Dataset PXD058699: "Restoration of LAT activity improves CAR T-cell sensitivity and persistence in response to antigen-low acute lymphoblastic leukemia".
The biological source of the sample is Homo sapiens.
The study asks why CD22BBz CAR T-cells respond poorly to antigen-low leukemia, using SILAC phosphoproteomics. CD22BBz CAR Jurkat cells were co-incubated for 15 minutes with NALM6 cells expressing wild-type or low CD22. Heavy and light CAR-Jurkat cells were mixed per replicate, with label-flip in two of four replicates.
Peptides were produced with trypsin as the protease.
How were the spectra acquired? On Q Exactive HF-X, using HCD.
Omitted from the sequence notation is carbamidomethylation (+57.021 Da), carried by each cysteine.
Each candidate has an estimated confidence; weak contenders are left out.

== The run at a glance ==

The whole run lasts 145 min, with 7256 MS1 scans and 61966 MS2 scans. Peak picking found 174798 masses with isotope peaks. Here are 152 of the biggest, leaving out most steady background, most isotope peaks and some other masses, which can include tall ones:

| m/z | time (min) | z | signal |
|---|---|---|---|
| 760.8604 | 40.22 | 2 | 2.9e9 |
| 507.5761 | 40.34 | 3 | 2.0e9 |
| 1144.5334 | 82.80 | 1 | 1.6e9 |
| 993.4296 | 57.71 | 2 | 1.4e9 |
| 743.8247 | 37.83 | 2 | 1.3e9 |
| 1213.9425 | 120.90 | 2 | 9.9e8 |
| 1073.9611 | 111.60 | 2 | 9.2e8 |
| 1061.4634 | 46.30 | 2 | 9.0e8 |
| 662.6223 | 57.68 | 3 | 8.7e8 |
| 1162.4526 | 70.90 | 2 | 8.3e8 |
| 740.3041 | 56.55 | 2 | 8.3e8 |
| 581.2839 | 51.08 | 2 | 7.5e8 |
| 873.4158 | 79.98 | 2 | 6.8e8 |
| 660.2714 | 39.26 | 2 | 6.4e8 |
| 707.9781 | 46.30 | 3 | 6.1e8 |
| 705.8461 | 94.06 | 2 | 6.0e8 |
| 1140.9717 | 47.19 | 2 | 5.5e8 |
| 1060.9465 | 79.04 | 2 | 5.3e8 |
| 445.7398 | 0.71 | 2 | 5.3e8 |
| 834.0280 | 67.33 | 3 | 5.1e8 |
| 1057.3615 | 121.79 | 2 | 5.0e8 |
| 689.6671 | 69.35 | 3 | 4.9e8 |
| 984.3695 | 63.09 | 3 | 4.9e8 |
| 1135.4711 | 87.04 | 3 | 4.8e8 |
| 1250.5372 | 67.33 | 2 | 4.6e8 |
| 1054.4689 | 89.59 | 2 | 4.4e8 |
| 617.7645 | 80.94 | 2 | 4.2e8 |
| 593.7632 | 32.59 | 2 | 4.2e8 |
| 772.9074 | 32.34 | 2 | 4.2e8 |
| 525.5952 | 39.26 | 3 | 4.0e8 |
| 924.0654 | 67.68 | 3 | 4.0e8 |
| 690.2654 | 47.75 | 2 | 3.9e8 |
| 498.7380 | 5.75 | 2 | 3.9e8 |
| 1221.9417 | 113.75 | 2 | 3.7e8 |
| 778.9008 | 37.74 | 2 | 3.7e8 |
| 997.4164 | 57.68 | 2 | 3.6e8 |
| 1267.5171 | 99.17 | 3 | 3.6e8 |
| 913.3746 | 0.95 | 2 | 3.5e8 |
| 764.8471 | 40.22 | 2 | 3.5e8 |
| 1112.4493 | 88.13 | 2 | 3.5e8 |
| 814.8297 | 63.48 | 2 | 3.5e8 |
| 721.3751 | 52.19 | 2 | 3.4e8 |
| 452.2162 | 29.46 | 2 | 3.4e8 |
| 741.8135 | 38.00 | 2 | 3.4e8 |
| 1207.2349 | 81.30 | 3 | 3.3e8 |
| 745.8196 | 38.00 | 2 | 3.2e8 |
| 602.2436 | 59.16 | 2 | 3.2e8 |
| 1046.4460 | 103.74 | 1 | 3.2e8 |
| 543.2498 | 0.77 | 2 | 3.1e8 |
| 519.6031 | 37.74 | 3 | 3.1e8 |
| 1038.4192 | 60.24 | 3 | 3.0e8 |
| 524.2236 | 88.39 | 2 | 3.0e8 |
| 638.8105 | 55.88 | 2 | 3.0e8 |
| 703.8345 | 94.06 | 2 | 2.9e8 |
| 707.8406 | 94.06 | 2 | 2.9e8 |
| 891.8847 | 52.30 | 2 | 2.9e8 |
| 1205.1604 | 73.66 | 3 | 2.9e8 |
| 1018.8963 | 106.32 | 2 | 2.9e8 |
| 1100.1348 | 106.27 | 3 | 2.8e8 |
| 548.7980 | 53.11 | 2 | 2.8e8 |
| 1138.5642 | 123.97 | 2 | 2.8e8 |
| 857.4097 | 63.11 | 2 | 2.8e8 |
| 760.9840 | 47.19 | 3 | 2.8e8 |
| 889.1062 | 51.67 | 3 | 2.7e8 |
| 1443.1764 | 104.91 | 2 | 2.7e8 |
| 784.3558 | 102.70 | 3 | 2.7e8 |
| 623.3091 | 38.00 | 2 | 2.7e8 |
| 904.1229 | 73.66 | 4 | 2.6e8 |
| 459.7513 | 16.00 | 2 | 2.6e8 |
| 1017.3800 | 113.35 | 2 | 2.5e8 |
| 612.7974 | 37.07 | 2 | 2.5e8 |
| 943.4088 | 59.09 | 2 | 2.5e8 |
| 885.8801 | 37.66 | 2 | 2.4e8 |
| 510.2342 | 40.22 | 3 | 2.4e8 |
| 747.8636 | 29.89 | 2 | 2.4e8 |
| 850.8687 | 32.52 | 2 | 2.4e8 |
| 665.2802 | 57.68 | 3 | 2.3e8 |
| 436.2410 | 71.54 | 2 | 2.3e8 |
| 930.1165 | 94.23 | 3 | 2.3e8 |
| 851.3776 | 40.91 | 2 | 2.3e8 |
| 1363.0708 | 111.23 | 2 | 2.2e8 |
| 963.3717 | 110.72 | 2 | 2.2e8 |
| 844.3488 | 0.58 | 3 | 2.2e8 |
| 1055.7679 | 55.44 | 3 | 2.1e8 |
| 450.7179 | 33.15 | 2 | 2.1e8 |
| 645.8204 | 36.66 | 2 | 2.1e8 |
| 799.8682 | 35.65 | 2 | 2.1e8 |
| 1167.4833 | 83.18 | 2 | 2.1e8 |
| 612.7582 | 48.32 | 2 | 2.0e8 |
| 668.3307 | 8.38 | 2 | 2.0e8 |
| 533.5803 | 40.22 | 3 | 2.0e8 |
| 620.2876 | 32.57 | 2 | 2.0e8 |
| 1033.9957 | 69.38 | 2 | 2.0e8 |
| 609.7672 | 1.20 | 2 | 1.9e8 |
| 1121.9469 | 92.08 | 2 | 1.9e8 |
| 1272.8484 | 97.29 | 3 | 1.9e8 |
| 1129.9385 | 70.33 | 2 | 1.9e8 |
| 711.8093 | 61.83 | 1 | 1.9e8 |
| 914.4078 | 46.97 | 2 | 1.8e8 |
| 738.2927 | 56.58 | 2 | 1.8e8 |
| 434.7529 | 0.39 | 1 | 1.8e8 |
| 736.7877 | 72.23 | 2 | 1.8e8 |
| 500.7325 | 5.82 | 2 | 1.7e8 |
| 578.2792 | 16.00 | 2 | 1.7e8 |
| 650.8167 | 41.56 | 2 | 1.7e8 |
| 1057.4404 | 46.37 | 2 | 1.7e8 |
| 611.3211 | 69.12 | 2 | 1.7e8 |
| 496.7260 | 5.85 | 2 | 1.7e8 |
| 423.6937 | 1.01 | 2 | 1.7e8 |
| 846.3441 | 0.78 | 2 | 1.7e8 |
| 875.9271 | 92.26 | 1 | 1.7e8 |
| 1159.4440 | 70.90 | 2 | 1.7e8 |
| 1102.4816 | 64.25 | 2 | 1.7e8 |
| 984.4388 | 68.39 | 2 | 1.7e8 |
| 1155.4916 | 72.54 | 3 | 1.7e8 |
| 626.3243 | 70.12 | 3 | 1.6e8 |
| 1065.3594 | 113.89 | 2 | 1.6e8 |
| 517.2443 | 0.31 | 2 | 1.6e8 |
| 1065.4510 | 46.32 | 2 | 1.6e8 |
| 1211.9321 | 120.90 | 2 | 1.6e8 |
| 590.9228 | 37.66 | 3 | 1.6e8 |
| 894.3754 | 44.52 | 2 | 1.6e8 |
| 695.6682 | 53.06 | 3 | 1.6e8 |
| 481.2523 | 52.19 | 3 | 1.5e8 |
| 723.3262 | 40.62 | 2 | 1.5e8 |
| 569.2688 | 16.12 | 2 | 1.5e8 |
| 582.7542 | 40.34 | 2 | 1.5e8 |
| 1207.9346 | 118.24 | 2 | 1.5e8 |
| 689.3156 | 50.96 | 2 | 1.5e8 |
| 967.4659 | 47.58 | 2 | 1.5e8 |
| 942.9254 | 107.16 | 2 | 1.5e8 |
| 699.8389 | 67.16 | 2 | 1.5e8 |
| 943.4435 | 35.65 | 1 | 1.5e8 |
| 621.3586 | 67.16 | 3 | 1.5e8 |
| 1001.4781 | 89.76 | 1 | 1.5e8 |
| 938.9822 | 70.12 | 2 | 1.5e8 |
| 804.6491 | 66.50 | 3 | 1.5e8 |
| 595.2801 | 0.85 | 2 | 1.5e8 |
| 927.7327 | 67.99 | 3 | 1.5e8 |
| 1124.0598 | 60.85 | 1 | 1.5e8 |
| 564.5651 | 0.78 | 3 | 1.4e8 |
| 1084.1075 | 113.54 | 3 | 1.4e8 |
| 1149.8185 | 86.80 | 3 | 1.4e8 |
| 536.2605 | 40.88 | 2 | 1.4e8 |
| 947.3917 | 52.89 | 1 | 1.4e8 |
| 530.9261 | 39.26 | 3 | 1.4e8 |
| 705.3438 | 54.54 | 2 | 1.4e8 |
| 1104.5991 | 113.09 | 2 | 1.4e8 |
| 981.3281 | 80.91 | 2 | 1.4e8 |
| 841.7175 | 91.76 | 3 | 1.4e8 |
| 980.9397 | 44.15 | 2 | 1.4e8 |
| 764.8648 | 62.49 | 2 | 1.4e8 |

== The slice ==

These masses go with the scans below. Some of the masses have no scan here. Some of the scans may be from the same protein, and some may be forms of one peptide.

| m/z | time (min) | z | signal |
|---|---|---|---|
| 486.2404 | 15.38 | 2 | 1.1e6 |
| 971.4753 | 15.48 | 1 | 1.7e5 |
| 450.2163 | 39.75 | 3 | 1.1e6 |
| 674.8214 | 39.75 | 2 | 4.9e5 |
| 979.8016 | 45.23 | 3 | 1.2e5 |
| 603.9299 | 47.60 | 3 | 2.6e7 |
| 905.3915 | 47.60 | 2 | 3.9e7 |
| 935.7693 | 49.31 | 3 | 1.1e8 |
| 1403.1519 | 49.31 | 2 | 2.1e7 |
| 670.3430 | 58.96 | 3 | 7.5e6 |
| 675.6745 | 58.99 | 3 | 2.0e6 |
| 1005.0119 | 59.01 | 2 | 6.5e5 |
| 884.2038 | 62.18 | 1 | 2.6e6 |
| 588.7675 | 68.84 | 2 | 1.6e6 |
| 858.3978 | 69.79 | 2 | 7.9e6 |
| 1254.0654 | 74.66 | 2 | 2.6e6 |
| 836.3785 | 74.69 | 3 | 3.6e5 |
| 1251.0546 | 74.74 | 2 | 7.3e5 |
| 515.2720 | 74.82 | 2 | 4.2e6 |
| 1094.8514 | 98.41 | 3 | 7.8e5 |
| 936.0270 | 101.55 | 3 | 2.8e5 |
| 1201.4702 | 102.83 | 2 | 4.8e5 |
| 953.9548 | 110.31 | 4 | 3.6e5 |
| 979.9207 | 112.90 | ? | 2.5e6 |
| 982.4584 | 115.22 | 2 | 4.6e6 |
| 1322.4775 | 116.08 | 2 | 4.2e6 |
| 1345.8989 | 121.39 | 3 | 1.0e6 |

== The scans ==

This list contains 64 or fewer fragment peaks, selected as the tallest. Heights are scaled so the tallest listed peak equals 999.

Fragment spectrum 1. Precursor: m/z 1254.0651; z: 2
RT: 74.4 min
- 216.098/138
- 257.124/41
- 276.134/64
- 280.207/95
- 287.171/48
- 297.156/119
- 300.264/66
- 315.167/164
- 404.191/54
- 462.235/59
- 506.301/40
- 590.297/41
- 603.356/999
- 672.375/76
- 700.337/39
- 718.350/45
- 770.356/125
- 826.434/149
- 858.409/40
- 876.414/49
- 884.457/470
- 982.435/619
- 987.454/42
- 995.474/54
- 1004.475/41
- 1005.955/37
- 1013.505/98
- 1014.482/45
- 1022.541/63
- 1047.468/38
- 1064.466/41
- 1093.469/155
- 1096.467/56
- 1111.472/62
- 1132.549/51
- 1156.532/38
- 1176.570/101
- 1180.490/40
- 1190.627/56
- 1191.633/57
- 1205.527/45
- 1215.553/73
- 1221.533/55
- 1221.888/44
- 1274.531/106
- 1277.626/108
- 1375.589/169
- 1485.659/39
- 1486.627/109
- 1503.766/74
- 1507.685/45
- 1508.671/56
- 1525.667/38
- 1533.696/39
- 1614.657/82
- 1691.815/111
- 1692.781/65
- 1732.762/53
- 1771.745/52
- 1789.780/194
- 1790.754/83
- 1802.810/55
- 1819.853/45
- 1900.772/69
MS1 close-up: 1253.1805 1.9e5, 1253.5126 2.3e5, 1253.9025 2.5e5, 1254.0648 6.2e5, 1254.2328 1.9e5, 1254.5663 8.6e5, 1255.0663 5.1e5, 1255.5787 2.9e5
Peptide call: NTVFQQGTQQTYEPDS[Phospho]PPEVR[Label:13C(6)]
Confidence in the match: 99%
Peak labels: 216.098 is b2, 257.124 is int(QQ), 276.134 is int(FQ), 280.207 is y2, 287.171 is a3, 297.156 is b3-H2O, 315.167 is b3, 404.191 is int(FQQ), 462.235 is b4, 506.301 is y4, 590.297 is b5, 603.356 is y5, 672.375 is y6-H3PO4, 700.337 is b6-H2O, 718.350 is b6, 770.356 is y6, 858.409 is b8-H2O, 876.414 is b8, 884.457 is y8-H3PO4, 982.435 is y8, 987.454 is b9-NH3, 1004.475 is b9, 1013.505 is y9-H3PO4, 1093.469 is y9-H2O, 1111.472 is y9, 1132.549 is b10, 1176.570 is y10-H3PO4, 1215.553 is b11-H2O, 1274.531 is y10, 1277.626 is y11-H3PO4, 1375.589 is y11, 1485.659 is y12-H2O, 1486.627 is y12-NH3, 1507.685 is b13-H2O, 1508.671 is b13-NH3, 1525.667 is b13, 1614.657 is y13-NH3, 1691.815 is y15-H3PO4, 1732.762 is y14, 1771.745 is y15-H2O, 1789.780 is y15, 1819.853 is y16-H3PO4, 1900.772 is y16-NH3

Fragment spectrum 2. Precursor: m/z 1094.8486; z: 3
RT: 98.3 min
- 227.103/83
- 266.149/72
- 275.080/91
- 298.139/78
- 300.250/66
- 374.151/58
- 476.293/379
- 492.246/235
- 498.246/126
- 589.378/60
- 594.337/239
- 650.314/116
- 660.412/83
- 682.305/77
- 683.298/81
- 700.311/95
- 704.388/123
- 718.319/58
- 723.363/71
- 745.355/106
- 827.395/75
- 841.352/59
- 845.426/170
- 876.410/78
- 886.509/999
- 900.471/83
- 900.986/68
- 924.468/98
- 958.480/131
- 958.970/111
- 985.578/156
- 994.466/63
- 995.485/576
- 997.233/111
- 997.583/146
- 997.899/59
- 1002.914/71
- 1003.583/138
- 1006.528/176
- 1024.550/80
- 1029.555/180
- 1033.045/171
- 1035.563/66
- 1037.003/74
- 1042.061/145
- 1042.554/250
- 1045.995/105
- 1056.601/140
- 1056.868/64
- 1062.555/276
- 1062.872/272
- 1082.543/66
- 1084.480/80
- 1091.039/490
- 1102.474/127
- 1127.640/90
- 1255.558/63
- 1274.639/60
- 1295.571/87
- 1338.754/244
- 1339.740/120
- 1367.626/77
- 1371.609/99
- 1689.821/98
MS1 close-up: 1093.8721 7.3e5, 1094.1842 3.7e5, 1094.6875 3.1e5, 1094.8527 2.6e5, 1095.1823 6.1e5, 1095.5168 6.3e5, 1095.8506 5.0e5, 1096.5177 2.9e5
Peptide call: NCVGSSLPEASPPAPEPSS[Phospho]PNAAVPEAIPTPR[Label:13C(6)]
Confidence in the match: 85%
Peak labels: 227.103 is int(PE), 266.149 is int(PPA), 275.080 is b2, 298.139 is int(PEA), 374.151 is b3, 476.293 is y4, 492.246 is int(PPAPE), 589.378 is y5, 660.412 is y6, 700.311 is b7-H2O, 704.388 is y14-H3PO4 2+, 718.319 is b7, 845.426 is y16 2+, 886.509 is y8, 958.480 is y18 2+, 985.578 is y9, 1042.061 is y21-H3PO4 2+, 1056.601 is y10, 1082.543 is y21-NH3 2+, 1084.480 is b11-H2O, 1091.039 is y21 2+, 1102.474 is b11, 1127.640 is y11, 1338.754 is y13, 1367.626 is b14, 1689.821 is y16

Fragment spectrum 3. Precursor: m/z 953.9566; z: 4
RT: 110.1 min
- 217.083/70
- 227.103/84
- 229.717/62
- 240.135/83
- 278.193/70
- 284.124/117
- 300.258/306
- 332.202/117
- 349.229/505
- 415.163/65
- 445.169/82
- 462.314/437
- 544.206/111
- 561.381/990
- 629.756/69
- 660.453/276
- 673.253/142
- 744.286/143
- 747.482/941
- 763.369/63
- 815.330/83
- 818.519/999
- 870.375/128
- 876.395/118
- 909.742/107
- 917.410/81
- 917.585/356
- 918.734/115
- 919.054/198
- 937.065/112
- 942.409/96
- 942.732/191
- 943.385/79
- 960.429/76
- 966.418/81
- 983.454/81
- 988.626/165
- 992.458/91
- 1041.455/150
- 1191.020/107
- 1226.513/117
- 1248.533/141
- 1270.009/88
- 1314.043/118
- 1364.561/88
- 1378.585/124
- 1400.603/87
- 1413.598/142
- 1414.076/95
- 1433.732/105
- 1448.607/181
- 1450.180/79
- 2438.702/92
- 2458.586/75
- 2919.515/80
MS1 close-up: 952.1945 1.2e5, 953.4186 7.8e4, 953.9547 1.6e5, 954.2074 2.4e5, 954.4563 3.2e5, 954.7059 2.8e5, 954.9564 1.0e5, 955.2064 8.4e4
Peptide call: SENNSS[Phospho]NSDIVHVEK[Label:2H(4)]EEVPEGMEEAAVASVVLPAR[Label:13C(6)]
Confidence in the match: 30%
Close rivals: SENNS[Phospho]SNSDIVHVEK[Label:2H(4)]EEVPEGMEEAAVASVVLPAR[Label:13C(6)], probability 30%; SENNSSNS[Phospho]DIVHVEK[Label:2H(4)]EEVPEGMEEAAVASVVLPAR[Label:13C(6)], probability 30%
Peak labels, taking the likeliest candidate: 217.083 is b2, 227.103 is int(PE), 284.124 is int(PEG), 332.202 is y3-NH3, 349.229 is y3, 415.163 is int(PEGM), 445.169 is b4, 462.314 is y4, 544.206 is int(PEGME), 561.381 is y5, 660.453 is y6, 673.253 is int(PEGMEE), 747.482 is y7, 818.519 is y8, 917.585 is y9, 918.734 is b24 3+, 942.409 is b25 3+, 988.626 is y10, 992.458 is b18-H3PO4 2+, 1041.455 is b18 2+, 1248.533 is b22 2+, 1448.607 is b26 2+

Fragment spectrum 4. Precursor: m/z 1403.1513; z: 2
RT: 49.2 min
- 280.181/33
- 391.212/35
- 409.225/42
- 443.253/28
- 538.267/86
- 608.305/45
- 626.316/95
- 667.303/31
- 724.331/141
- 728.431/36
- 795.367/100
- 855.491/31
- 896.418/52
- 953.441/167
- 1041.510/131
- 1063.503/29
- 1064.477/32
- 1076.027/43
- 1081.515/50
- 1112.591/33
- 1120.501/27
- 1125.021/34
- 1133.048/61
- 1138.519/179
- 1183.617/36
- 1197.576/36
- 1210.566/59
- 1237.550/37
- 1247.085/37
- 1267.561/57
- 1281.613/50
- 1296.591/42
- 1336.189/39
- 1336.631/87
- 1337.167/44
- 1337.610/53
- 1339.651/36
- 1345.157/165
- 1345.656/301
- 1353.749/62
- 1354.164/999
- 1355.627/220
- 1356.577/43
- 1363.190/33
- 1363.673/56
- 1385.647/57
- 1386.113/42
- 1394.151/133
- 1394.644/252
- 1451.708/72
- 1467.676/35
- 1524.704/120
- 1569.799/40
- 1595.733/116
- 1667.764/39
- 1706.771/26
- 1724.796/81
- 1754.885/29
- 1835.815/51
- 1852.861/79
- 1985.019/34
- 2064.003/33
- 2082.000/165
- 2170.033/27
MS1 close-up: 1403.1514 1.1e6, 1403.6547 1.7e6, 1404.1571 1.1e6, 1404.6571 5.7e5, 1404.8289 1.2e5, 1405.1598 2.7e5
Peptide call: LTVENS[Phospho]PK[Label:2H(4)]QEAGISEGQGTAGEEEEK[Label:2H(4)]
Confidence in the match: 99%
Peak labels: 280.181 is y2, 391.212 is y3-H2O, 409.225 is y3, 443.253 is b4, 538.267 is y4, 626.316 is b6-H3PO4, 667.303 is y5, 724.331 is y6, 795.367 is y7, 855.491 is b8-H3PO4, 896.418 is y8, 953.441 is y9, 1041.510 is y20 2+, 1063.503 is b9-H2O, 1076.027 is y21-H3PO4 2+, 1081.515 is b9, 1112.591 is b10-H3PO4, 1120.501 is y11-H2O, 1125.021 is y21 2+, 1133.048 is y22-H3PO4 2+, 1138.519 is y11, 1183.617 is b11-H3PO4, 1197.576 is y23-H3PO4 2+, 1210.566 is b10, 1237.550 is y23-H2O 2+, 1247.085 is y24-H3PO4 2+, 1267.561 is y12, 1281.613 is b11, 1337.610 is y25-H2O 2+, 1353.749 is b13-H3PO4, 1354.164 is prec-H3PO4 2+, 1394.151 is prec-H2O 2+, 1394.644 is prec-NH3 2+, 1451.708 is b13, 1467.676 is y14, 1524.704 is y15, 1569.799 is b15-H3PO4, 1595.733 is y16, 1667.764 is b15, 1724.796 is b16, 1754.885 is b17-H3PO4, 1835.815 is b17-NH3, 1852.861 is b17, 2064.003 is y20-H2O, 2170.033 is b22-H3PO4

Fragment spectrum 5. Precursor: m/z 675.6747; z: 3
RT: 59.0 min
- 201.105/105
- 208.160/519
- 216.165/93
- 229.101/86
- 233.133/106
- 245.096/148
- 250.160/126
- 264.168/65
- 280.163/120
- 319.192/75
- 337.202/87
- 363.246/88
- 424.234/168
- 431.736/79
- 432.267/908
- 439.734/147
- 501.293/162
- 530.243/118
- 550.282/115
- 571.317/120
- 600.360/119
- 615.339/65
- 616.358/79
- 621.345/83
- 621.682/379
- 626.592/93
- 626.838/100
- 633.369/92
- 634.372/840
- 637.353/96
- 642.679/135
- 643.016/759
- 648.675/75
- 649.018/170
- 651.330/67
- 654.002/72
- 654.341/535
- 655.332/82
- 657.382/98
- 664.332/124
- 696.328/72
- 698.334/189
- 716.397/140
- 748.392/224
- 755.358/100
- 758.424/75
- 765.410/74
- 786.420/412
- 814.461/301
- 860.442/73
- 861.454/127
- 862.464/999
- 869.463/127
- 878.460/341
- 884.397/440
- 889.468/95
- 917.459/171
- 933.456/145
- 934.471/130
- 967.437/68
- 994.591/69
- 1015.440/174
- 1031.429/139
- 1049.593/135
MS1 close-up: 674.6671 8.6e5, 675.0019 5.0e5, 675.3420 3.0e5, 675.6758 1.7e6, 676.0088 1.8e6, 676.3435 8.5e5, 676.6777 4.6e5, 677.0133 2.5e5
Peptide call: SR[Label:13C(6)]LS[Phospho]PAGEM[Oxidation]K[Label:2H(4)]PMPLSEGK[Label:2H(4)]
Confidence in the match: 90%
Close rivals: SR[Label:13C(6)]LS[Phospho]PAGEMK[Label:2H(4)]PM[Oxidation]PLSEGK[Label:2H(4)], probability 10%
Peak labels, taking the likeliest candidate: 201.105 is int(PM-CO), 208.160 is y2, 229.101 is int(PM), 233.133 is b2-NH3, 250.160 is b2, 280.163 is int(M[Oxidation]K[Label:2H(4)]), 319.192 is y3-H2O, 337.202 is y3, 363.246 is b3, 424.234 is y4, 431.736 is y8 2+, 432.267 is b4-H3PO4, 530.243 is b4, 571.317 is y10 2+, 600.360 is b6-H3PO4, 616.358 is y6-H2O, 634.372 is y6, 643.016 is prec-H3PO4 3+, 654.341 is prec-CH4SO 3+, 657.382 is b7-H3PO4, 696.328 is b12 2+, 698.334 is b6, 716.397 is y14-CH4SO 2+, 748.392 is y14 2+, 755.358 is b7, 765.410 is y7, 786.420 is b8-H3PO4, 860.442 is b16-H3PO4 2+, 862.464 is y8, 884.397 is b8, 933.456 is b9-H3PO4, 967.437 is b9-CH4SO, 994.591 is y9, 1031.429 is b9

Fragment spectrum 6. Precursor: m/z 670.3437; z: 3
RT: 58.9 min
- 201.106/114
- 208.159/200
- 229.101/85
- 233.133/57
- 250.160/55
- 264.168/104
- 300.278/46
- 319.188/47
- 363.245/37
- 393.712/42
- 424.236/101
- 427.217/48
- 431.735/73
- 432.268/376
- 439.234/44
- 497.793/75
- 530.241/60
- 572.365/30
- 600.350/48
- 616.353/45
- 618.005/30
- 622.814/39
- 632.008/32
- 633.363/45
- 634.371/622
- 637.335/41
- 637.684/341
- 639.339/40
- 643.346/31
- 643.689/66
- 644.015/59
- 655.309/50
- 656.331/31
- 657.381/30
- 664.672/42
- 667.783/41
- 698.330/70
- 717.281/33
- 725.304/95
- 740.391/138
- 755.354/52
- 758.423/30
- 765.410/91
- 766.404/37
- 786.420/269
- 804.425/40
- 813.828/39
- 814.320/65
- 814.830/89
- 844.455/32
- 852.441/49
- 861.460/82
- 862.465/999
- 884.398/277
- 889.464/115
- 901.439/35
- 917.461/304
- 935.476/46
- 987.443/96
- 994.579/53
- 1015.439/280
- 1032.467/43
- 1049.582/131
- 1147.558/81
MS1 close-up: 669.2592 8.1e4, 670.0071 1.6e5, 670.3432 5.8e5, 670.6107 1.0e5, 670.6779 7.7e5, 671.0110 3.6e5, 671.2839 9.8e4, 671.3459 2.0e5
Compared with scan 5, this peptide measures about 15.99 Da lighter. Recurring here: that scan's b8, y2, y4, y6, y7, y8, y8 2+ and y9. Shifted by that mass, divided by the ion's charge: that scan's b9 to 1015.439, y14 2+ to 740.391.
Peptide call: SR[Label:13C(6)]LS[Phospho]PAGEMK[Label:2H(4)]PMPLSEGK[Label:2H(4)]
Confidence in the match: 99%
Peak labels: 201.106 is int(PM-CO), 208.159 is y2, 229.101 is int(PM), 233.133 is b2-NH3, 250.160 is b2, 264.168 is int(MK[Label:2H(4)]), 319.188 is y3-H2O, 363.245 is b3, 393.712 is b8-H3PO4 2+, 424.236 is y4, 427.217 is int(PLSE), 431.735 is y8 2+, 432.268 is b4-H3PO4, 439.234 is int(PMPL), 497.793 is y9 2+, 530.241 is b4, 600.350 is b6-H3PO4, 616.353 is y6-H2O, 622.814 is b11 2+, 634.371 is y6, 637.684 is prec-H3PO4 3+, 639.339 is b12-H3PO4 2+, 655.309 is int(PMPLSE), 657.381 is b7-H3PO4, 664.672 is prec-NH3 3+, 698.330 is b6, 740.391 is y14 2+, 755.354 is b7, 765.410 is y7, 786.420 is b8-H3PO4, 844.455 is y8-H2O, 852.441 is b16-H3PO4 2+, 862.465 is y8, 884.398 is b8, 901.439 is b16 2+, 917.461 is b9-H3PO4, 987.443 is a9, 994.579 is y9, 1015.439 is b9, 1049.582 is b10-H3PO4, 1147.558 is b10

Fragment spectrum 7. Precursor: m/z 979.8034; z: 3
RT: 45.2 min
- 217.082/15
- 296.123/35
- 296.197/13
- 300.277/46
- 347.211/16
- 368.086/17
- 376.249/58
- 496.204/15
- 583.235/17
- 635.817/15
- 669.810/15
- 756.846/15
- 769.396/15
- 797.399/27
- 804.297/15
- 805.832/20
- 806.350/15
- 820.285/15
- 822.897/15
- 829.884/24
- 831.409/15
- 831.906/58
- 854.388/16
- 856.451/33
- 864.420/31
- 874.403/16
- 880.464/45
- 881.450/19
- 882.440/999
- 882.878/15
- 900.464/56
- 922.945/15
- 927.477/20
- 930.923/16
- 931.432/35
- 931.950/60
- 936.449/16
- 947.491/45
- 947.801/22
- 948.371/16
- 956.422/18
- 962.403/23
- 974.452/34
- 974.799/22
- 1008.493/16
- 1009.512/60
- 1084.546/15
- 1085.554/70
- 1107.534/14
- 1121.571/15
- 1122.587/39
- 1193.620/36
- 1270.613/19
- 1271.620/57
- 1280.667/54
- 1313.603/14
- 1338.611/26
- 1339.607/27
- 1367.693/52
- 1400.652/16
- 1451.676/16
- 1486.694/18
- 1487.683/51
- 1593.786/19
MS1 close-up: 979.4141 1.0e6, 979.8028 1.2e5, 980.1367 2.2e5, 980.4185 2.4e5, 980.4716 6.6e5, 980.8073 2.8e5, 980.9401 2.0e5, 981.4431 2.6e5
Relative to scan 4, the neutral mass is about 132.10 Da heavier. Shifted by that mass: scan 4's y6 to 856.451 (y7 here), y7 to 927.477 (y8 here), y9 to 1085.554 (y10 here), y11 to 1270.613 (y12 here).
Peptide call: LTVENS[Phospho]PK[Label:2H(4)]QEAGISEGQGTAGEEEEK[Label:2H(4)]K[Label:2H(4)]
Confidence in the match: 75%
Close rivals: LT[Phospho]VENSPK[Label:2H(4)]QEAGISEGQGTAGEEEEK[Label:2H(4)]K[Label:2H(4)], probability 10%
Peak labels, taking the likeliest candidate: 296.197 is b3-H2O, 635.817 is y12 2+, 669.810 is b12 2+, 854.388 is b16-NH3 2+, 856.451 is y7, 864.420 is y17 2+, 927.477 is y8, 1085.554 is y10, 1270.613 is y12, 1338.611 is b12, 1339.607 is b12 isotope, 1486.694 is y14

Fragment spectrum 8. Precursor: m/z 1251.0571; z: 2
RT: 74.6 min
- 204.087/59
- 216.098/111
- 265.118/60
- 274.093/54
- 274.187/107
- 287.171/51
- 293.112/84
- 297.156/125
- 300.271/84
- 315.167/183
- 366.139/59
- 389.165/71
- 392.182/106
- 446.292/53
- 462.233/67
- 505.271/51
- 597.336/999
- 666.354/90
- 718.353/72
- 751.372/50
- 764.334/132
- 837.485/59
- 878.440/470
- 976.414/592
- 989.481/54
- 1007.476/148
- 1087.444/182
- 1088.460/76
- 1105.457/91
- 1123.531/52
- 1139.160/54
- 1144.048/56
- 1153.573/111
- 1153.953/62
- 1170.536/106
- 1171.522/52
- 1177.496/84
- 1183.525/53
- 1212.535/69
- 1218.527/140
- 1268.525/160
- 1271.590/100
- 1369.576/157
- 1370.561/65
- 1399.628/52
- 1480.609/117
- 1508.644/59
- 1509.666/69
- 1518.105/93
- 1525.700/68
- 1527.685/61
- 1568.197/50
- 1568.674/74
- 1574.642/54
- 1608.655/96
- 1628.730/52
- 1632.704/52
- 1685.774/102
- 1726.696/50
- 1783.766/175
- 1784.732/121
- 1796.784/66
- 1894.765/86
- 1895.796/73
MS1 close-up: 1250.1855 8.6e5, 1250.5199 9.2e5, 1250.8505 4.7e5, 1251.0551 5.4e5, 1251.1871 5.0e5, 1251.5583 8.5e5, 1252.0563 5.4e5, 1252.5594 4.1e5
Against scan 1, the neutral mass is about 6.02 Da lighter. Shared peaks include scan 1's b2, b3, b4, b6 and b13. Moved by the same mass: scan 1's y2 to 274.187, y5 to 597.336, y6 to 764.334, y8 to 976.414, y9 to 1105.457.
Peptide call: NTVFQQGTQQTYEPDS[Phospho]PPEVR
Confidence in the match: 99%
Peak labels: 216.098 is b2, 265.118 is int(TY), 274.187 is y2, 287.171 is a3, 293.112 is int(YE), 297.156 is b3-H2O, 315.167 is b3, 462.233 is b4, 597.336 is y5, 666.354 is y6-H3PO4, 718.353 is b6, 764.334 is y6, 878.440 is y8-H3PO4, 976.414 is y8, 1007.476 is y9-H3PO4, 1087.444 is y9-H2O, 1105.457 is y9, 1170.536 is y10-H3PO4, 1268.525 is y10, 1271.590 is y11-H3PO4, 1369.576 is y11, 1480.609 is y12-NH3, 1525.700 is b13, 1608.655 is y13-NH3, 1685.774 is y15-H3PO4, 1783.766 is y15

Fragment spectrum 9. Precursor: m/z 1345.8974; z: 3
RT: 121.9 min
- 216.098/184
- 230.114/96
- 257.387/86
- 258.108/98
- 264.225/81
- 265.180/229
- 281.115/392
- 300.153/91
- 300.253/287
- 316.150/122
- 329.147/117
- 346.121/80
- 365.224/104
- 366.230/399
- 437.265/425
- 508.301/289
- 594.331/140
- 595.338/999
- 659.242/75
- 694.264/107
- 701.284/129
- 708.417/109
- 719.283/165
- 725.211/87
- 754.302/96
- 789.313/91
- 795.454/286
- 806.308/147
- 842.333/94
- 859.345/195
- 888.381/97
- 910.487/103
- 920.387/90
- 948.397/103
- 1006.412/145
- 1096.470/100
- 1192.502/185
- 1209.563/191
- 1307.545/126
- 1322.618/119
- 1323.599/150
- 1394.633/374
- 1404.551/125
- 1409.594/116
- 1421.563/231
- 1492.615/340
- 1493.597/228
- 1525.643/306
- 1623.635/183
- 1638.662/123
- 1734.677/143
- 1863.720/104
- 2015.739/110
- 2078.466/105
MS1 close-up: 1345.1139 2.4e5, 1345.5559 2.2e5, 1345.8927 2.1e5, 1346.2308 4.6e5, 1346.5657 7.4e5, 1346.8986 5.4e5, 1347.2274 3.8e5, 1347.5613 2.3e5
Peptide call: SQSEESASAFSADDLMSIDLAEQMANDS[Phospho]DDSISAATNK[Label:2H(4)]
Confidence in the match: 90%
Peak labels: 216.098 is b2, 230.114 is int(ASA), 258.108 is int(EQ), 265.180 is y2, 300.153 is int(DLA), 316.150 is int(SID), 329.147 is int(AEQ), 346.121 is int(SEE), 366.230 is y3, 437.265 is y4, 508.301 is y5, 595.338 is y6, 701.284 is b7-H2O, 708.417 is y7, 719.283 is b7, 795.454 is y8, 806.308 is b8, 859.345 is b9-H2O, 910.487 is y9, 1006.412 is b10-H2O, 1192.502 is y11, 1209.563 is y12-H3PO4, 1307.545 is y12, 1323.599 is y13-H3PO4, 1394.633 is y14-H3PO4, 1404.551 is y13-NH3, 1421.563 is y13, 1492.615 is y14, 1525.643 is b15, 1623.635 is y15, 1638.662 is b16-H2O, 1734.677 is y16-NH3, 1863.720 is y17-NH3

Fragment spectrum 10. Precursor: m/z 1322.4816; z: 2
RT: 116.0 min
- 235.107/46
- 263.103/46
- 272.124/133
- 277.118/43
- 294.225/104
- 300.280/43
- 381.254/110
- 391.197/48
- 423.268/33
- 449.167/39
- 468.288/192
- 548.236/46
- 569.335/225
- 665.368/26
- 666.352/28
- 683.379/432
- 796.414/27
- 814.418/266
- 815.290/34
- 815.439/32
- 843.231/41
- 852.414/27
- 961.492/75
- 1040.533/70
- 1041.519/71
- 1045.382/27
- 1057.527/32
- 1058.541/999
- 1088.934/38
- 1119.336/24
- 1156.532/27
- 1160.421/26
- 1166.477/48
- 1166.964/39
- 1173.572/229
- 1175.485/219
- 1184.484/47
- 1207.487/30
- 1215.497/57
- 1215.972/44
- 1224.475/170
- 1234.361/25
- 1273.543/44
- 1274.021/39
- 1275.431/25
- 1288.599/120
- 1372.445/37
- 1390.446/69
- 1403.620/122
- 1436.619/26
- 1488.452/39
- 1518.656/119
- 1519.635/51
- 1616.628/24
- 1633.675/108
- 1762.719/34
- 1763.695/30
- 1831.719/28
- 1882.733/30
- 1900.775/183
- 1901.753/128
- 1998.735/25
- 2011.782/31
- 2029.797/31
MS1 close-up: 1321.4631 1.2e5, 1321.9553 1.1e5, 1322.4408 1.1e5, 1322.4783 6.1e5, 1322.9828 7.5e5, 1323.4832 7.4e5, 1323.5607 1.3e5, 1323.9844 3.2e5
Peptide call: GVDFES[Phospho]S[Phospho]EDDDDDPFMNTSSLR[Label:13C(6)]
Confidence in the match: 90%
Peak labels: 235.107 is int(DF-CO), 263.103 is int(DF), 272.124 is b3, 277.118 is int(FE), 294.225 is y2, 381.254 is y3, 468.288 is y4, 548.236 is b5, 569.335 is y5, 665.368 is y6-H2O, 666.352 is y6-NH3, 683.379 is y6, 796.414 is y7-H2O, 814.418 is y7, 961.492 is y8, 1040.533 is y9-H2O, 1041.519 is y9-NH3, 1058.541 is y9, 1156.532 is y10-NH3, 1173.572 is y10, 1288.599 is y11, 1403.620 is y12, 1518.656 is y13, 1633.675 is y14, 1762.719 is y15, 1998.735 is y17-H3PO4

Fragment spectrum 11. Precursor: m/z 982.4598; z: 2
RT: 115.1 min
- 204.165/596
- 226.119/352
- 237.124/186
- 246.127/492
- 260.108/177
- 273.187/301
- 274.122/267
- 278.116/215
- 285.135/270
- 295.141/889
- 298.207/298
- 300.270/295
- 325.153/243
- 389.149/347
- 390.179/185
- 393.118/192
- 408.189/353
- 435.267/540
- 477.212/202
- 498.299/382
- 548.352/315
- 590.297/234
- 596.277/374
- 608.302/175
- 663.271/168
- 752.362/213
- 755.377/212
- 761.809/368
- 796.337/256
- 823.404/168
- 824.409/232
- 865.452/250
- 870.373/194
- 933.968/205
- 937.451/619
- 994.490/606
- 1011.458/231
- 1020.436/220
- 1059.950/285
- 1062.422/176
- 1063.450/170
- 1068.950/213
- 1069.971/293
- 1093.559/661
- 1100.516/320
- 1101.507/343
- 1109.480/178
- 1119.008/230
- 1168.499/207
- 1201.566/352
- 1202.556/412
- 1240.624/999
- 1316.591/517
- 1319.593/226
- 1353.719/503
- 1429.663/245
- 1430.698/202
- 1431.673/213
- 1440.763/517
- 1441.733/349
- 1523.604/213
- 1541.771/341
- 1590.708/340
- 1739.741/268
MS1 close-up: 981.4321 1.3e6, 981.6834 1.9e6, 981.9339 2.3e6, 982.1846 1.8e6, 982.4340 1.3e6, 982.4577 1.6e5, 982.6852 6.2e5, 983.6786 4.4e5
Peptide call: SS[Phospho]PATSLFVELDEEEVK[Label:2H(4)]
Confidence in the match: 50%
Close rivals: S[Phospho]SPATSLFVELDEEEVK[Label:2H(4)], probability 45%
Peak labels, taking the likeliest candidate: 325.153 is b4-H3PO4, 752.362 is y6, 865.452 is y7, 994.490 is y8, 1093.559 is y9, 1240.624 is y10, 1353.719 is y11, 1440.763 is y12, 1541.771 is y13

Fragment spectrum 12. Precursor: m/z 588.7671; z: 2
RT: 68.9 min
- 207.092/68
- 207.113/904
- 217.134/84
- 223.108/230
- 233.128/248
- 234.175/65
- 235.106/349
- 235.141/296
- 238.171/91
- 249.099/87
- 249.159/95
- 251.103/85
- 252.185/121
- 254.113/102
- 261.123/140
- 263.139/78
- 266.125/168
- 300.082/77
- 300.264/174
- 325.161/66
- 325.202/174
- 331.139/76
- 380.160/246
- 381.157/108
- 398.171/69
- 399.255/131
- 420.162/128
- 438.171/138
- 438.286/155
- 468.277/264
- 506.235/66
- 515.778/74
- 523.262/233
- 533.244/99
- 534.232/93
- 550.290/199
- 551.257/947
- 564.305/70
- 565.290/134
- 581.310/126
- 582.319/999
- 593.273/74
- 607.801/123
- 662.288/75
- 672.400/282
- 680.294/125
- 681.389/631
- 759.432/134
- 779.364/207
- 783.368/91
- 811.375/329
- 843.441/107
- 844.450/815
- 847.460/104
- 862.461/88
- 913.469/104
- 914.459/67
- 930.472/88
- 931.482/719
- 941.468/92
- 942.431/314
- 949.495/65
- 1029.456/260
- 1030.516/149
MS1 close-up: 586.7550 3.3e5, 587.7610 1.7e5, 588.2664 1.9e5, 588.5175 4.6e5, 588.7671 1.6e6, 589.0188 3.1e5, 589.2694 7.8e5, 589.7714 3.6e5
Peptide call: FSYVNS[Phospho]FTK[Label:2H(4)]
Confidence in the match: 95%
Peak labels: 207.113 is a2, 223.108 is int(SY-CO), 234.175 is y2-H2O, 235.106 is b2, 251.103 is int(SY), 252.185 is y2, 263.139 is int(YV), 380.160 is b3-H2O, 398.171 is b3, 399.255 is y3, 468.277 is y4-H3PO4, 506.235 is y8-H2O 2+, 582.319 is y5-H3PO4, 593.273 is b5-H2O, 662.288 is y5-H2O, 680.294 is y5, 681.389 is y6-H3PO4, 779.364 is y6, 844.450 is y7-H3PO4, 931.482 is y8-H3PO4, 942.431 is y7, 1029.456 is y8

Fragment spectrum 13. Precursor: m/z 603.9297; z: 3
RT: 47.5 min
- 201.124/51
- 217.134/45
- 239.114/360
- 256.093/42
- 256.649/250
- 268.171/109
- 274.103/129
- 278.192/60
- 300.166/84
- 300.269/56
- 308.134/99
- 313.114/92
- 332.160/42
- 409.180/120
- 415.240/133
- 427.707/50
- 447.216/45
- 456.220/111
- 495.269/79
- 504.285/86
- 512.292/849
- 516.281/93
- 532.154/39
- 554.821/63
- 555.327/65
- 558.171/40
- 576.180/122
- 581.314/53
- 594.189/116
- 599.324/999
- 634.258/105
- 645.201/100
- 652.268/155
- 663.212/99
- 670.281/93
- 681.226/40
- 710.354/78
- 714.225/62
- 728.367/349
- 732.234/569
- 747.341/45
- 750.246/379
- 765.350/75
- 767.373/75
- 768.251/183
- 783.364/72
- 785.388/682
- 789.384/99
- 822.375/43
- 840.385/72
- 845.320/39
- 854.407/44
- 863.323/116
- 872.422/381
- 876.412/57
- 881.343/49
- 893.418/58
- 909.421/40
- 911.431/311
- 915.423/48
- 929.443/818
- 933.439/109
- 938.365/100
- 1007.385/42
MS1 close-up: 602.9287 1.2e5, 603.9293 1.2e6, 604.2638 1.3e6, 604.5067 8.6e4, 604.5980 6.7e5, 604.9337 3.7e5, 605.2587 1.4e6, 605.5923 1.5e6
Peptide call: THS[Phospho]TSSSLGSGESPFSR[Label:13C(6)]
Confidence in the match: 90%
Peak labels: 201.124 is int(SL), 239.114 is b2, 256.093 is int(SGE-H2O), 256.649 is y4 2+, 268.171 is y2, 274.103 is int(SGE), 300.166 is y5 2+, 308.134 is b3-H3PO4, 332.160 is int(SPF), 409.180 is b4-H3PO4, 415.240 is y3, 427.707 is y8-H2O 2+, 456.220 is y9-H2O 2+, 495.269 is y4-NH3, 512.292 is y4, 576.180 is b5-H2O, 581.314 is y5-H2O, 594.189 is b5, 599.324 is y5, 663.212 is b6-H2O, 670.281 is b7-H3PO4, 681.226 is b6, 710.354 is y6-H2O, 728.367 is y6, 750.246 is b7-H2O, 767.373 is y7-H2O, 768.251 is b7, 783.364 is b8-H3PO4, 785.388 is y7, 840.385 is b9-H3PO4, 854.407 is y8-H2O, 863.323 is b8-H2O, 872.422 is y8, 881.343 is b8, 911.431 is y9-H2O, 929.443 is y9, 938.365 is b9, 1007.385 is b10-H2O

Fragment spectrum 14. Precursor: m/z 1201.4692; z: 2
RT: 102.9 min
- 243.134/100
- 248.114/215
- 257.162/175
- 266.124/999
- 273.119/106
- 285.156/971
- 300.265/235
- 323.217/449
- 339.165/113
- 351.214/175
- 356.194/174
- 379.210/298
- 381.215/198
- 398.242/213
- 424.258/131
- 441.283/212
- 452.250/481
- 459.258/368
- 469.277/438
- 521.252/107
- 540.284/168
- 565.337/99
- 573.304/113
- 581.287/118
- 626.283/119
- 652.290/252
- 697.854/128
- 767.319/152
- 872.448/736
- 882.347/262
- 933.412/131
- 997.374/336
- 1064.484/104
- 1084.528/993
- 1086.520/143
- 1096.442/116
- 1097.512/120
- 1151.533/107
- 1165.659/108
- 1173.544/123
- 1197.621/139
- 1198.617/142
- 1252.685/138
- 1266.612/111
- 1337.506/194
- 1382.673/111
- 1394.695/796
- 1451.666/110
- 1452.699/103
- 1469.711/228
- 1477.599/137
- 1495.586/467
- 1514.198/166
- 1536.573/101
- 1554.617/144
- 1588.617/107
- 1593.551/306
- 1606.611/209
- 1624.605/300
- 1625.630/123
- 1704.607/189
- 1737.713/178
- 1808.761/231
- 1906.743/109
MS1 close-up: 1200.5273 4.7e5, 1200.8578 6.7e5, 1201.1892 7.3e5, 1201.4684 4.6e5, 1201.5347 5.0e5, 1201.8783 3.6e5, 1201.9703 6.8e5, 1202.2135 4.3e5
Peptide call: NGILAIEGTGS[Phospho]DVDDDMS[Phospho]GDEK[Label:2H(4)]
Confidence in the match: 60%
Close rivals: NGILAIEGT[Phospho]GSDVDDDMS[Phospho]GDEK[Label:2H(4)], probability 30%
Peak labels, taking the likeliest candidate: 257.162 is a3, 285.156 is b3, 381.215 is b4-NH3, 398.242 is b4, 441.283 is a5, 452.250 is b5-NH3, 469.277 is b5, 521.252 is y5-H3PO4, 565.337 is b6-NH3, 652.290 is y6-H3PO4, 767.319 is y7-H3PO4, 882.347 is y8-H3PO4, 997.374 is y9-H3PO4, 1096.442 is y10-H3PO4, 1593.551 is y15-H3PO4, 1906.743 is y18-H3PO4

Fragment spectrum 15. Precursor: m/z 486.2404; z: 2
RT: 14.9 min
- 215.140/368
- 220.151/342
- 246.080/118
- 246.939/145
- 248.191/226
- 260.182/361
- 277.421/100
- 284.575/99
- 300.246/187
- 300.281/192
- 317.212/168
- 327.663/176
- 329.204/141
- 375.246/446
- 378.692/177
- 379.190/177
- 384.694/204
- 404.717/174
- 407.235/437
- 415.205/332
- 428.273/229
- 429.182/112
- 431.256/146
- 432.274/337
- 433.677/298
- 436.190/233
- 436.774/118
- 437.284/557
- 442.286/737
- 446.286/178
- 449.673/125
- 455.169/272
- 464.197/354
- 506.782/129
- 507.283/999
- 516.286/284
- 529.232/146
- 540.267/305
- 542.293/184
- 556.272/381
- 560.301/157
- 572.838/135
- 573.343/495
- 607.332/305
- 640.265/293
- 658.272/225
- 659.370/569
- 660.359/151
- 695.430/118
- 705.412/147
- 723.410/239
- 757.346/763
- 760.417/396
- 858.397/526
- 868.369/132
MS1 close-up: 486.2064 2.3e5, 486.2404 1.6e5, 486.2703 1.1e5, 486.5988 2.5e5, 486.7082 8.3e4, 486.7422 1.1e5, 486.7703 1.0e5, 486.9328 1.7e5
Peptide call: LTVENS[Phospho]PK[Label:2H(4)]
Confidence in the match: 99%
Peak labels: 215.140 is b2, 248.191 is y2, 317.212 is y3-H3PO4, 431.256 is y4-H3PO4, 529.232 is y4, 540.267 is b5-NH3, 560.301 is y5-H3PO4, 640.265 is y5-H2O, 658.272 is y5, 659.370 is y6-H3PO4, 757.346 is y6, 760.417 is y7-H3PO4, 858.397 is y7

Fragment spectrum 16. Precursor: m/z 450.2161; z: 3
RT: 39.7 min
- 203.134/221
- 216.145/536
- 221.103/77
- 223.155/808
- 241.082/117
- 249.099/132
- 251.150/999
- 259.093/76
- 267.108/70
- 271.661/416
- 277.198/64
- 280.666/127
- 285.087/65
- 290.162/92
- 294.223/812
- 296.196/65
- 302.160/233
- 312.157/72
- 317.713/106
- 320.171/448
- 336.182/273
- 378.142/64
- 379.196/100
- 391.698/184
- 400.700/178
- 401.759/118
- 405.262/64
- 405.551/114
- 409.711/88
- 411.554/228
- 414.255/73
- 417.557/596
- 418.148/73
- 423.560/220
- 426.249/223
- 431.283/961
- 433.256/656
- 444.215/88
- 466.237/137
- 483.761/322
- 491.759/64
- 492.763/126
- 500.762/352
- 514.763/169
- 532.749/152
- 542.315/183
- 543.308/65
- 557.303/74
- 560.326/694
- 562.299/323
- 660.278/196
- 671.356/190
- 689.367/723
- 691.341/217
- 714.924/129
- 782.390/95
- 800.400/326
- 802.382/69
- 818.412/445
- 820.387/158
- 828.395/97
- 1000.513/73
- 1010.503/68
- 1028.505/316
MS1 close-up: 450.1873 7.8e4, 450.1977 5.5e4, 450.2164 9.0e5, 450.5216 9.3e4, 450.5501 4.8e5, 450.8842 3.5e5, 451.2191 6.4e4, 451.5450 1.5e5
Peptide call: HIS[Phospho]IEEEHLR[Label:13C(6)]
Confidence in the match: 99%
Peak labels: 216.145 is y3 2+, 223.155 is a2, 241.082 is int(EE-H2O), 249.099 is int(EH-H2O), 251.150 is b2, 259.093 is int(EE), 267.108 is int(EH), 271.661 is y4-H2O 2+, 277.198 is y2-NH3, 280.666 is y4 2+, 294.223 is y2, 320.171 is b3-H3PO4, 336.182 is y5-H2O 2+, 400.700 is y6-H2O 2+, 409.711 is y6 2+, 414.255 is y3-NH3, 417.557 is prec-H3PO4 3+, 418.148 is b3, 431.283 is y3, 433.256 is b4-H3PO4, 444.215 is prec-H2O 3+, 500.762 is y8-H3PO4 2+, 542.315 is y4-H2O, 557.303 is y9-H3PO4 2+, 560.326 is y4, 562.299 is b5-H3PO4, 660.278 is b5, 671.356 is y5-H2O, 689.367 is y5, 691.341 is b6-H3PO4, 800.400 is y6-H2O, 818.412 is y6, 820.387 is b7-H3PO4, 1000.513 is y8-H3PO4

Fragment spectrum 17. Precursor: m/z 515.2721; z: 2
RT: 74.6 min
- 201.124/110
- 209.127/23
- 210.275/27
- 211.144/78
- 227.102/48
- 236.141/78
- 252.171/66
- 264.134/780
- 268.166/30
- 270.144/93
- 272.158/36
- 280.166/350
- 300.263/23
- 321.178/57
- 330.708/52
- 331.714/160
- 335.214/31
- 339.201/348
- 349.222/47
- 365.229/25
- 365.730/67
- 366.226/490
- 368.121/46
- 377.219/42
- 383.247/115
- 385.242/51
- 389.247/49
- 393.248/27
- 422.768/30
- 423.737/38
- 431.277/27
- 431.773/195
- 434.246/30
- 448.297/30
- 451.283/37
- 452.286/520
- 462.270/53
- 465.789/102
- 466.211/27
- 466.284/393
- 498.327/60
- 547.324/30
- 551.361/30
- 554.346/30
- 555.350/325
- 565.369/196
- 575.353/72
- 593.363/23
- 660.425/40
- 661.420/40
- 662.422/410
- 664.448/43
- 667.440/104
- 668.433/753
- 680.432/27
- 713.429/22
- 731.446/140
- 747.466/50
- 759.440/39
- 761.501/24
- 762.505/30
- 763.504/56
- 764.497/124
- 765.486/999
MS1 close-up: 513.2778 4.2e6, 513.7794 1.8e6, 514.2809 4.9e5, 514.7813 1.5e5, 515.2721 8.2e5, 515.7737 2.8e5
Peptide call: not identified

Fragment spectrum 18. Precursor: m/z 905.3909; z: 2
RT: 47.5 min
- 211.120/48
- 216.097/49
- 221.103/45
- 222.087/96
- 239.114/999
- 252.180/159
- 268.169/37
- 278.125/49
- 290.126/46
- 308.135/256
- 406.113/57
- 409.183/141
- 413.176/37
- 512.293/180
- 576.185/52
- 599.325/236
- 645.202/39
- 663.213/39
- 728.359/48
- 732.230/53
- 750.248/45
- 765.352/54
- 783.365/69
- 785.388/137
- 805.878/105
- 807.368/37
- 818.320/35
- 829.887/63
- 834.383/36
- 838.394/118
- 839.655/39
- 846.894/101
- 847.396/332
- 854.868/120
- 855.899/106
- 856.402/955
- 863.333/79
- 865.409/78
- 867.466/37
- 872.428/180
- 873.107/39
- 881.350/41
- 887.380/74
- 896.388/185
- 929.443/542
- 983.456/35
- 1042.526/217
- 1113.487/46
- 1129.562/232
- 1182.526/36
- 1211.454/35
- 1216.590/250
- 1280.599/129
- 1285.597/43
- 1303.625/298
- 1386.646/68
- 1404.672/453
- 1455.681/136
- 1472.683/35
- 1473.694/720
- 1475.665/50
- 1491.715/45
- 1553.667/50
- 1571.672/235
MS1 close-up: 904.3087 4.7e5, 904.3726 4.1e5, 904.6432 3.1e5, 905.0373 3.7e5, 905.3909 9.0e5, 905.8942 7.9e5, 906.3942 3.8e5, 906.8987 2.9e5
Same neutral mass as scan 13, in a different charge state and at about the same time. Recurring here: scan 13's b2, y2, y4, y5, y7, y8 and y9.
Peptide call: THS[Phospho]TSSSLGSGESPFSR[Label:13C(6)]
Confidence in the match: 99%
Peak labels: 211.120 is a2, 221.103 is b2-H2O, 239.114 is b2, 268.169 is y2, 308.135 is b3-H3PO4, 406.113 is b3, 409.183 is b4-H3PO4, 512.293 is y4, 576.185 is b5-H2O, 599.325 is y5, 663.213 is b6-H2O, 750.248 is b7-H2O, 783.365 is b8-H3PO4, 785.388 is y7, 805.878 is y16-H3PO4 2+, 854.868 is y16 2+, 856.402 is prec-H3PO4 2+, 863.333 is b8-H2O, 872.428 is y8, 896.388 is prec-H2O 2+, 929.443 is y9, 1042.526 is y10, 1113.487 is b12-H3PO4, 1129.562 is y11, 1211.454 is b12, 1216.590 is y12, 1303.625 is y13, 1404.672 is y14, 1473.694 is y15-H3PO4, 1553.667 is y15-H2O, 1571.672 is y15

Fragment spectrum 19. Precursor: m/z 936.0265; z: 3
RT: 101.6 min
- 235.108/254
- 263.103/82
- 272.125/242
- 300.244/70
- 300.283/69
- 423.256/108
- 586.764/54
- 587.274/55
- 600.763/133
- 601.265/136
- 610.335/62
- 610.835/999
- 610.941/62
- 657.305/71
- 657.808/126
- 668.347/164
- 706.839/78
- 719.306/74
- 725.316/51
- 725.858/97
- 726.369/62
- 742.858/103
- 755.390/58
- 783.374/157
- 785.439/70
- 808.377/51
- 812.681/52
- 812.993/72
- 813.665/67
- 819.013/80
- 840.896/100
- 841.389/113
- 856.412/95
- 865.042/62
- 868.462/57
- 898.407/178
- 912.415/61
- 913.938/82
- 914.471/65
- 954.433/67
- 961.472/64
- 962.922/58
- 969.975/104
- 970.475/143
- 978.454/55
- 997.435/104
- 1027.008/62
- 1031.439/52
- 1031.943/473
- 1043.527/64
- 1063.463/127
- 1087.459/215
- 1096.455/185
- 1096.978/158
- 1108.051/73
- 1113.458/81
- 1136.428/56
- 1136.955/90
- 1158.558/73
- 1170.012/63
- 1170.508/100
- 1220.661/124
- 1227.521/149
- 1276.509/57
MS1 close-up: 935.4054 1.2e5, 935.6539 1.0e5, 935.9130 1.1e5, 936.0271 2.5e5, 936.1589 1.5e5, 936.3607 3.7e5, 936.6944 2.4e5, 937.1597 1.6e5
Peptide call: GVDFES[Phospho]S[Phospho]EDDDDDPFMNTSSLR[Label:13C(6)]R[Label:13C(6)]
Confidence in the match: 99%
Peak labels: 272.125 is b3, 423.256 is y7 2+, 610.835 is y10 2+, 668.347 is y11 2+, 725.858 is y12 2+, 783.374 is y13 2+, 840.896 is y14 2+, 898.407 is y15 2+, 962.922 is y16 2+, 997.435 is y17-H3PO4 2+, 1220.661 is y10, 1276.509 is y21-H3PO4 2+

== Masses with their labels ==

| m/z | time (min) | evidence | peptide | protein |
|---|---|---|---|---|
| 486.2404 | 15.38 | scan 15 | LTVENS[Phospho]PK[Label:2H(4)] | DENR |
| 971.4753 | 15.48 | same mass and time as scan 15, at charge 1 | LTVENS[Phospho]PK[Label:2H(4)] | DENR |
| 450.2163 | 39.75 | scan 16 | HIS[Phospho]IEEEHLR[Label:13C(6)] | CEP128 |
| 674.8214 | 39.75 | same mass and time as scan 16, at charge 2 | HIS[Phospho]IEEEHLR[Label:13C(6)] | CEP128 |
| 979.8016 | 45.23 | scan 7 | LTVENS[Phospho]PK[Label:2H(4)]QEAGISEGQGTAGEEEEK[Label:2H(4)]K[Label:2H(4)] (site uncertain) | DENR |
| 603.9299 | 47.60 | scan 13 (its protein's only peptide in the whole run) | THS[Phospho]TSSSLGSGESPFSR[Label:13C(6)] | NDRG3 (rests on one peptide) |
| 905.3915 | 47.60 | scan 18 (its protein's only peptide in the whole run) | THS[Phospho]TSSSLGSGESPFSR[Label:13C(6)] | NDRG3 (rests on one peptide) |
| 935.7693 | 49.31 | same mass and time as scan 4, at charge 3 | LTVENS[Phospho]PK[Label:2H(4)]QEAGISEGQGTAGEEEEK[Label:2H(4)] | DENR |
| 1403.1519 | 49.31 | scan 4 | LTVENS[Phospho]PK[Label:2H(4)]QEAGISEGQGTAGEEEEK[Label:2H(4)] | DENR |
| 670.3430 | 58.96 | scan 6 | SR[Label:13C(6)]LS[Phospho]PAGEMK[Label:2H(4)]PMPLSEGK[Label:2H(4)] | BCL2L13 |
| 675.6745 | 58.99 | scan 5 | SR[Label:13C(6)]LS[Phospho]PAGEM[Oxidation]K[Label:2H(4)]PMPLSEGK[Label:2H(4)] (site uncertain) | BCL2L13 |
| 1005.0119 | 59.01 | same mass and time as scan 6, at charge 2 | SR[Label:13C(6)]LS[Phospho]PAGEMK[Label:2H(4)]PMPLSEGK[Label:2H(4)] | BCL2L13 |
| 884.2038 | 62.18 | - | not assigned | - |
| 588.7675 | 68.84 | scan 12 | FSYVNS[Phospho]FTK[Label:2H(4)] | CEP128 |
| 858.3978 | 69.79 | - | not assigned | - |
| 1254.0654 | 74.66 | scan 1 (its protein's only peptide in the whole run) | NTVFQQGTQQTYEPDS[Phospho]PPEVR[Label:13C(6)] | ZGRF1 (rests on one peptide) |
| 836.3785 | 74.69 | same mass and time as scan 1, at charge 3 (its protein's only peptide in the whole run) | NTVFQQGTQQTYEPDS[Phospho]PPEVR[Label:13C(6)] | ZGRF1 (rests on one peptide) |
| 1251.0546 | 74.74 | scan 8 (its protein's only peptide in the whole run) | NTVFQQGTQQTYEPDS[Phospho]PPEVR | ZGRF1 (rests on one peptide) |
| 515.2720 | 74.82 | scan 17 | not assigned | - |
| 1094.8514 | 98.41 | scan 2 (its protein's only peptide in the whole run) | NCVGSSLPEASPPAPEPSS[Phospho]PNAAVPEAIPTPR[Label:13C(6)] | SCAND1 (rests on one peptide) |
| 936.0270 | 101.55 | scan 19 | GVDFES[Phospho]S[Phospho]EDDDDDPFMNTSSLR[Label:13C(6)]R[Label:13C(6)] | MRE11 |
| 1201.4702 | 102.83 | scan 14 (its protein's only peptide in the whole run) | NGILAIEGTGS[Phospho]DVDDDMS[Phospho]GDEK[Label:2H(4)] (site uncertain) | USP9X (rests on one peptide) |
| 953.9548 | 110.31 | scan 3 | SENNSS[Phospho]NSDIVHVEK[Label:2H(4)]EEVPEGMEEAAVASVVLPAR[Label:13C(6)] (site uncertain) | BCL2L13 |
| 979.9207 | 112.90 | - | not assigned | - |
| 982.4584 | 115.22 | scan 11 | SS[Phospho]PATSLFVELDEEEVK[Label:2H(4)] (site uncertain) | BCL2L13 |
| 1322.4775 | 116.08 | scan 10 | GVDFES[Phospho]S[Phospho]EDDDDDPFMNTSSLR[Label:13C(6)] | MRE11 |
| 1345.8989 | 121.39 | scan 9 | SQSEESASAFSADDLMSIDLAEQMANDS[Phospho]DDSISAATNK[Label:2H(4)] | MRE11 |

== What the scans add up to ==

- Scans 3, 5, 6 and 11: 3 peptides of Bcl-2-like protein 13 (BCL2L13, Q9BXK5). These scans cover residues 298-332, 370-386 and 441-458 of its 485 residues.
- Scans 4, 7 and 15: 3 peptides of Density-regulated protein (DENR, O43583). These scans cover residues 68-94 of its 198 residues.
- Scans 9, 10 and 19: 3 peptides of Double-strand break repair protein MRE11 (MRE11, P49959). These scans cover residues 531-568 and 683-705 of its 708 residues.
- Scans 12 and 16: 2 peptides of Centrosomal protein of 128 kDa (CEP128, Q6ZU80). These scans cover residues 795-804 and 1056-1064 of its 1094 residues.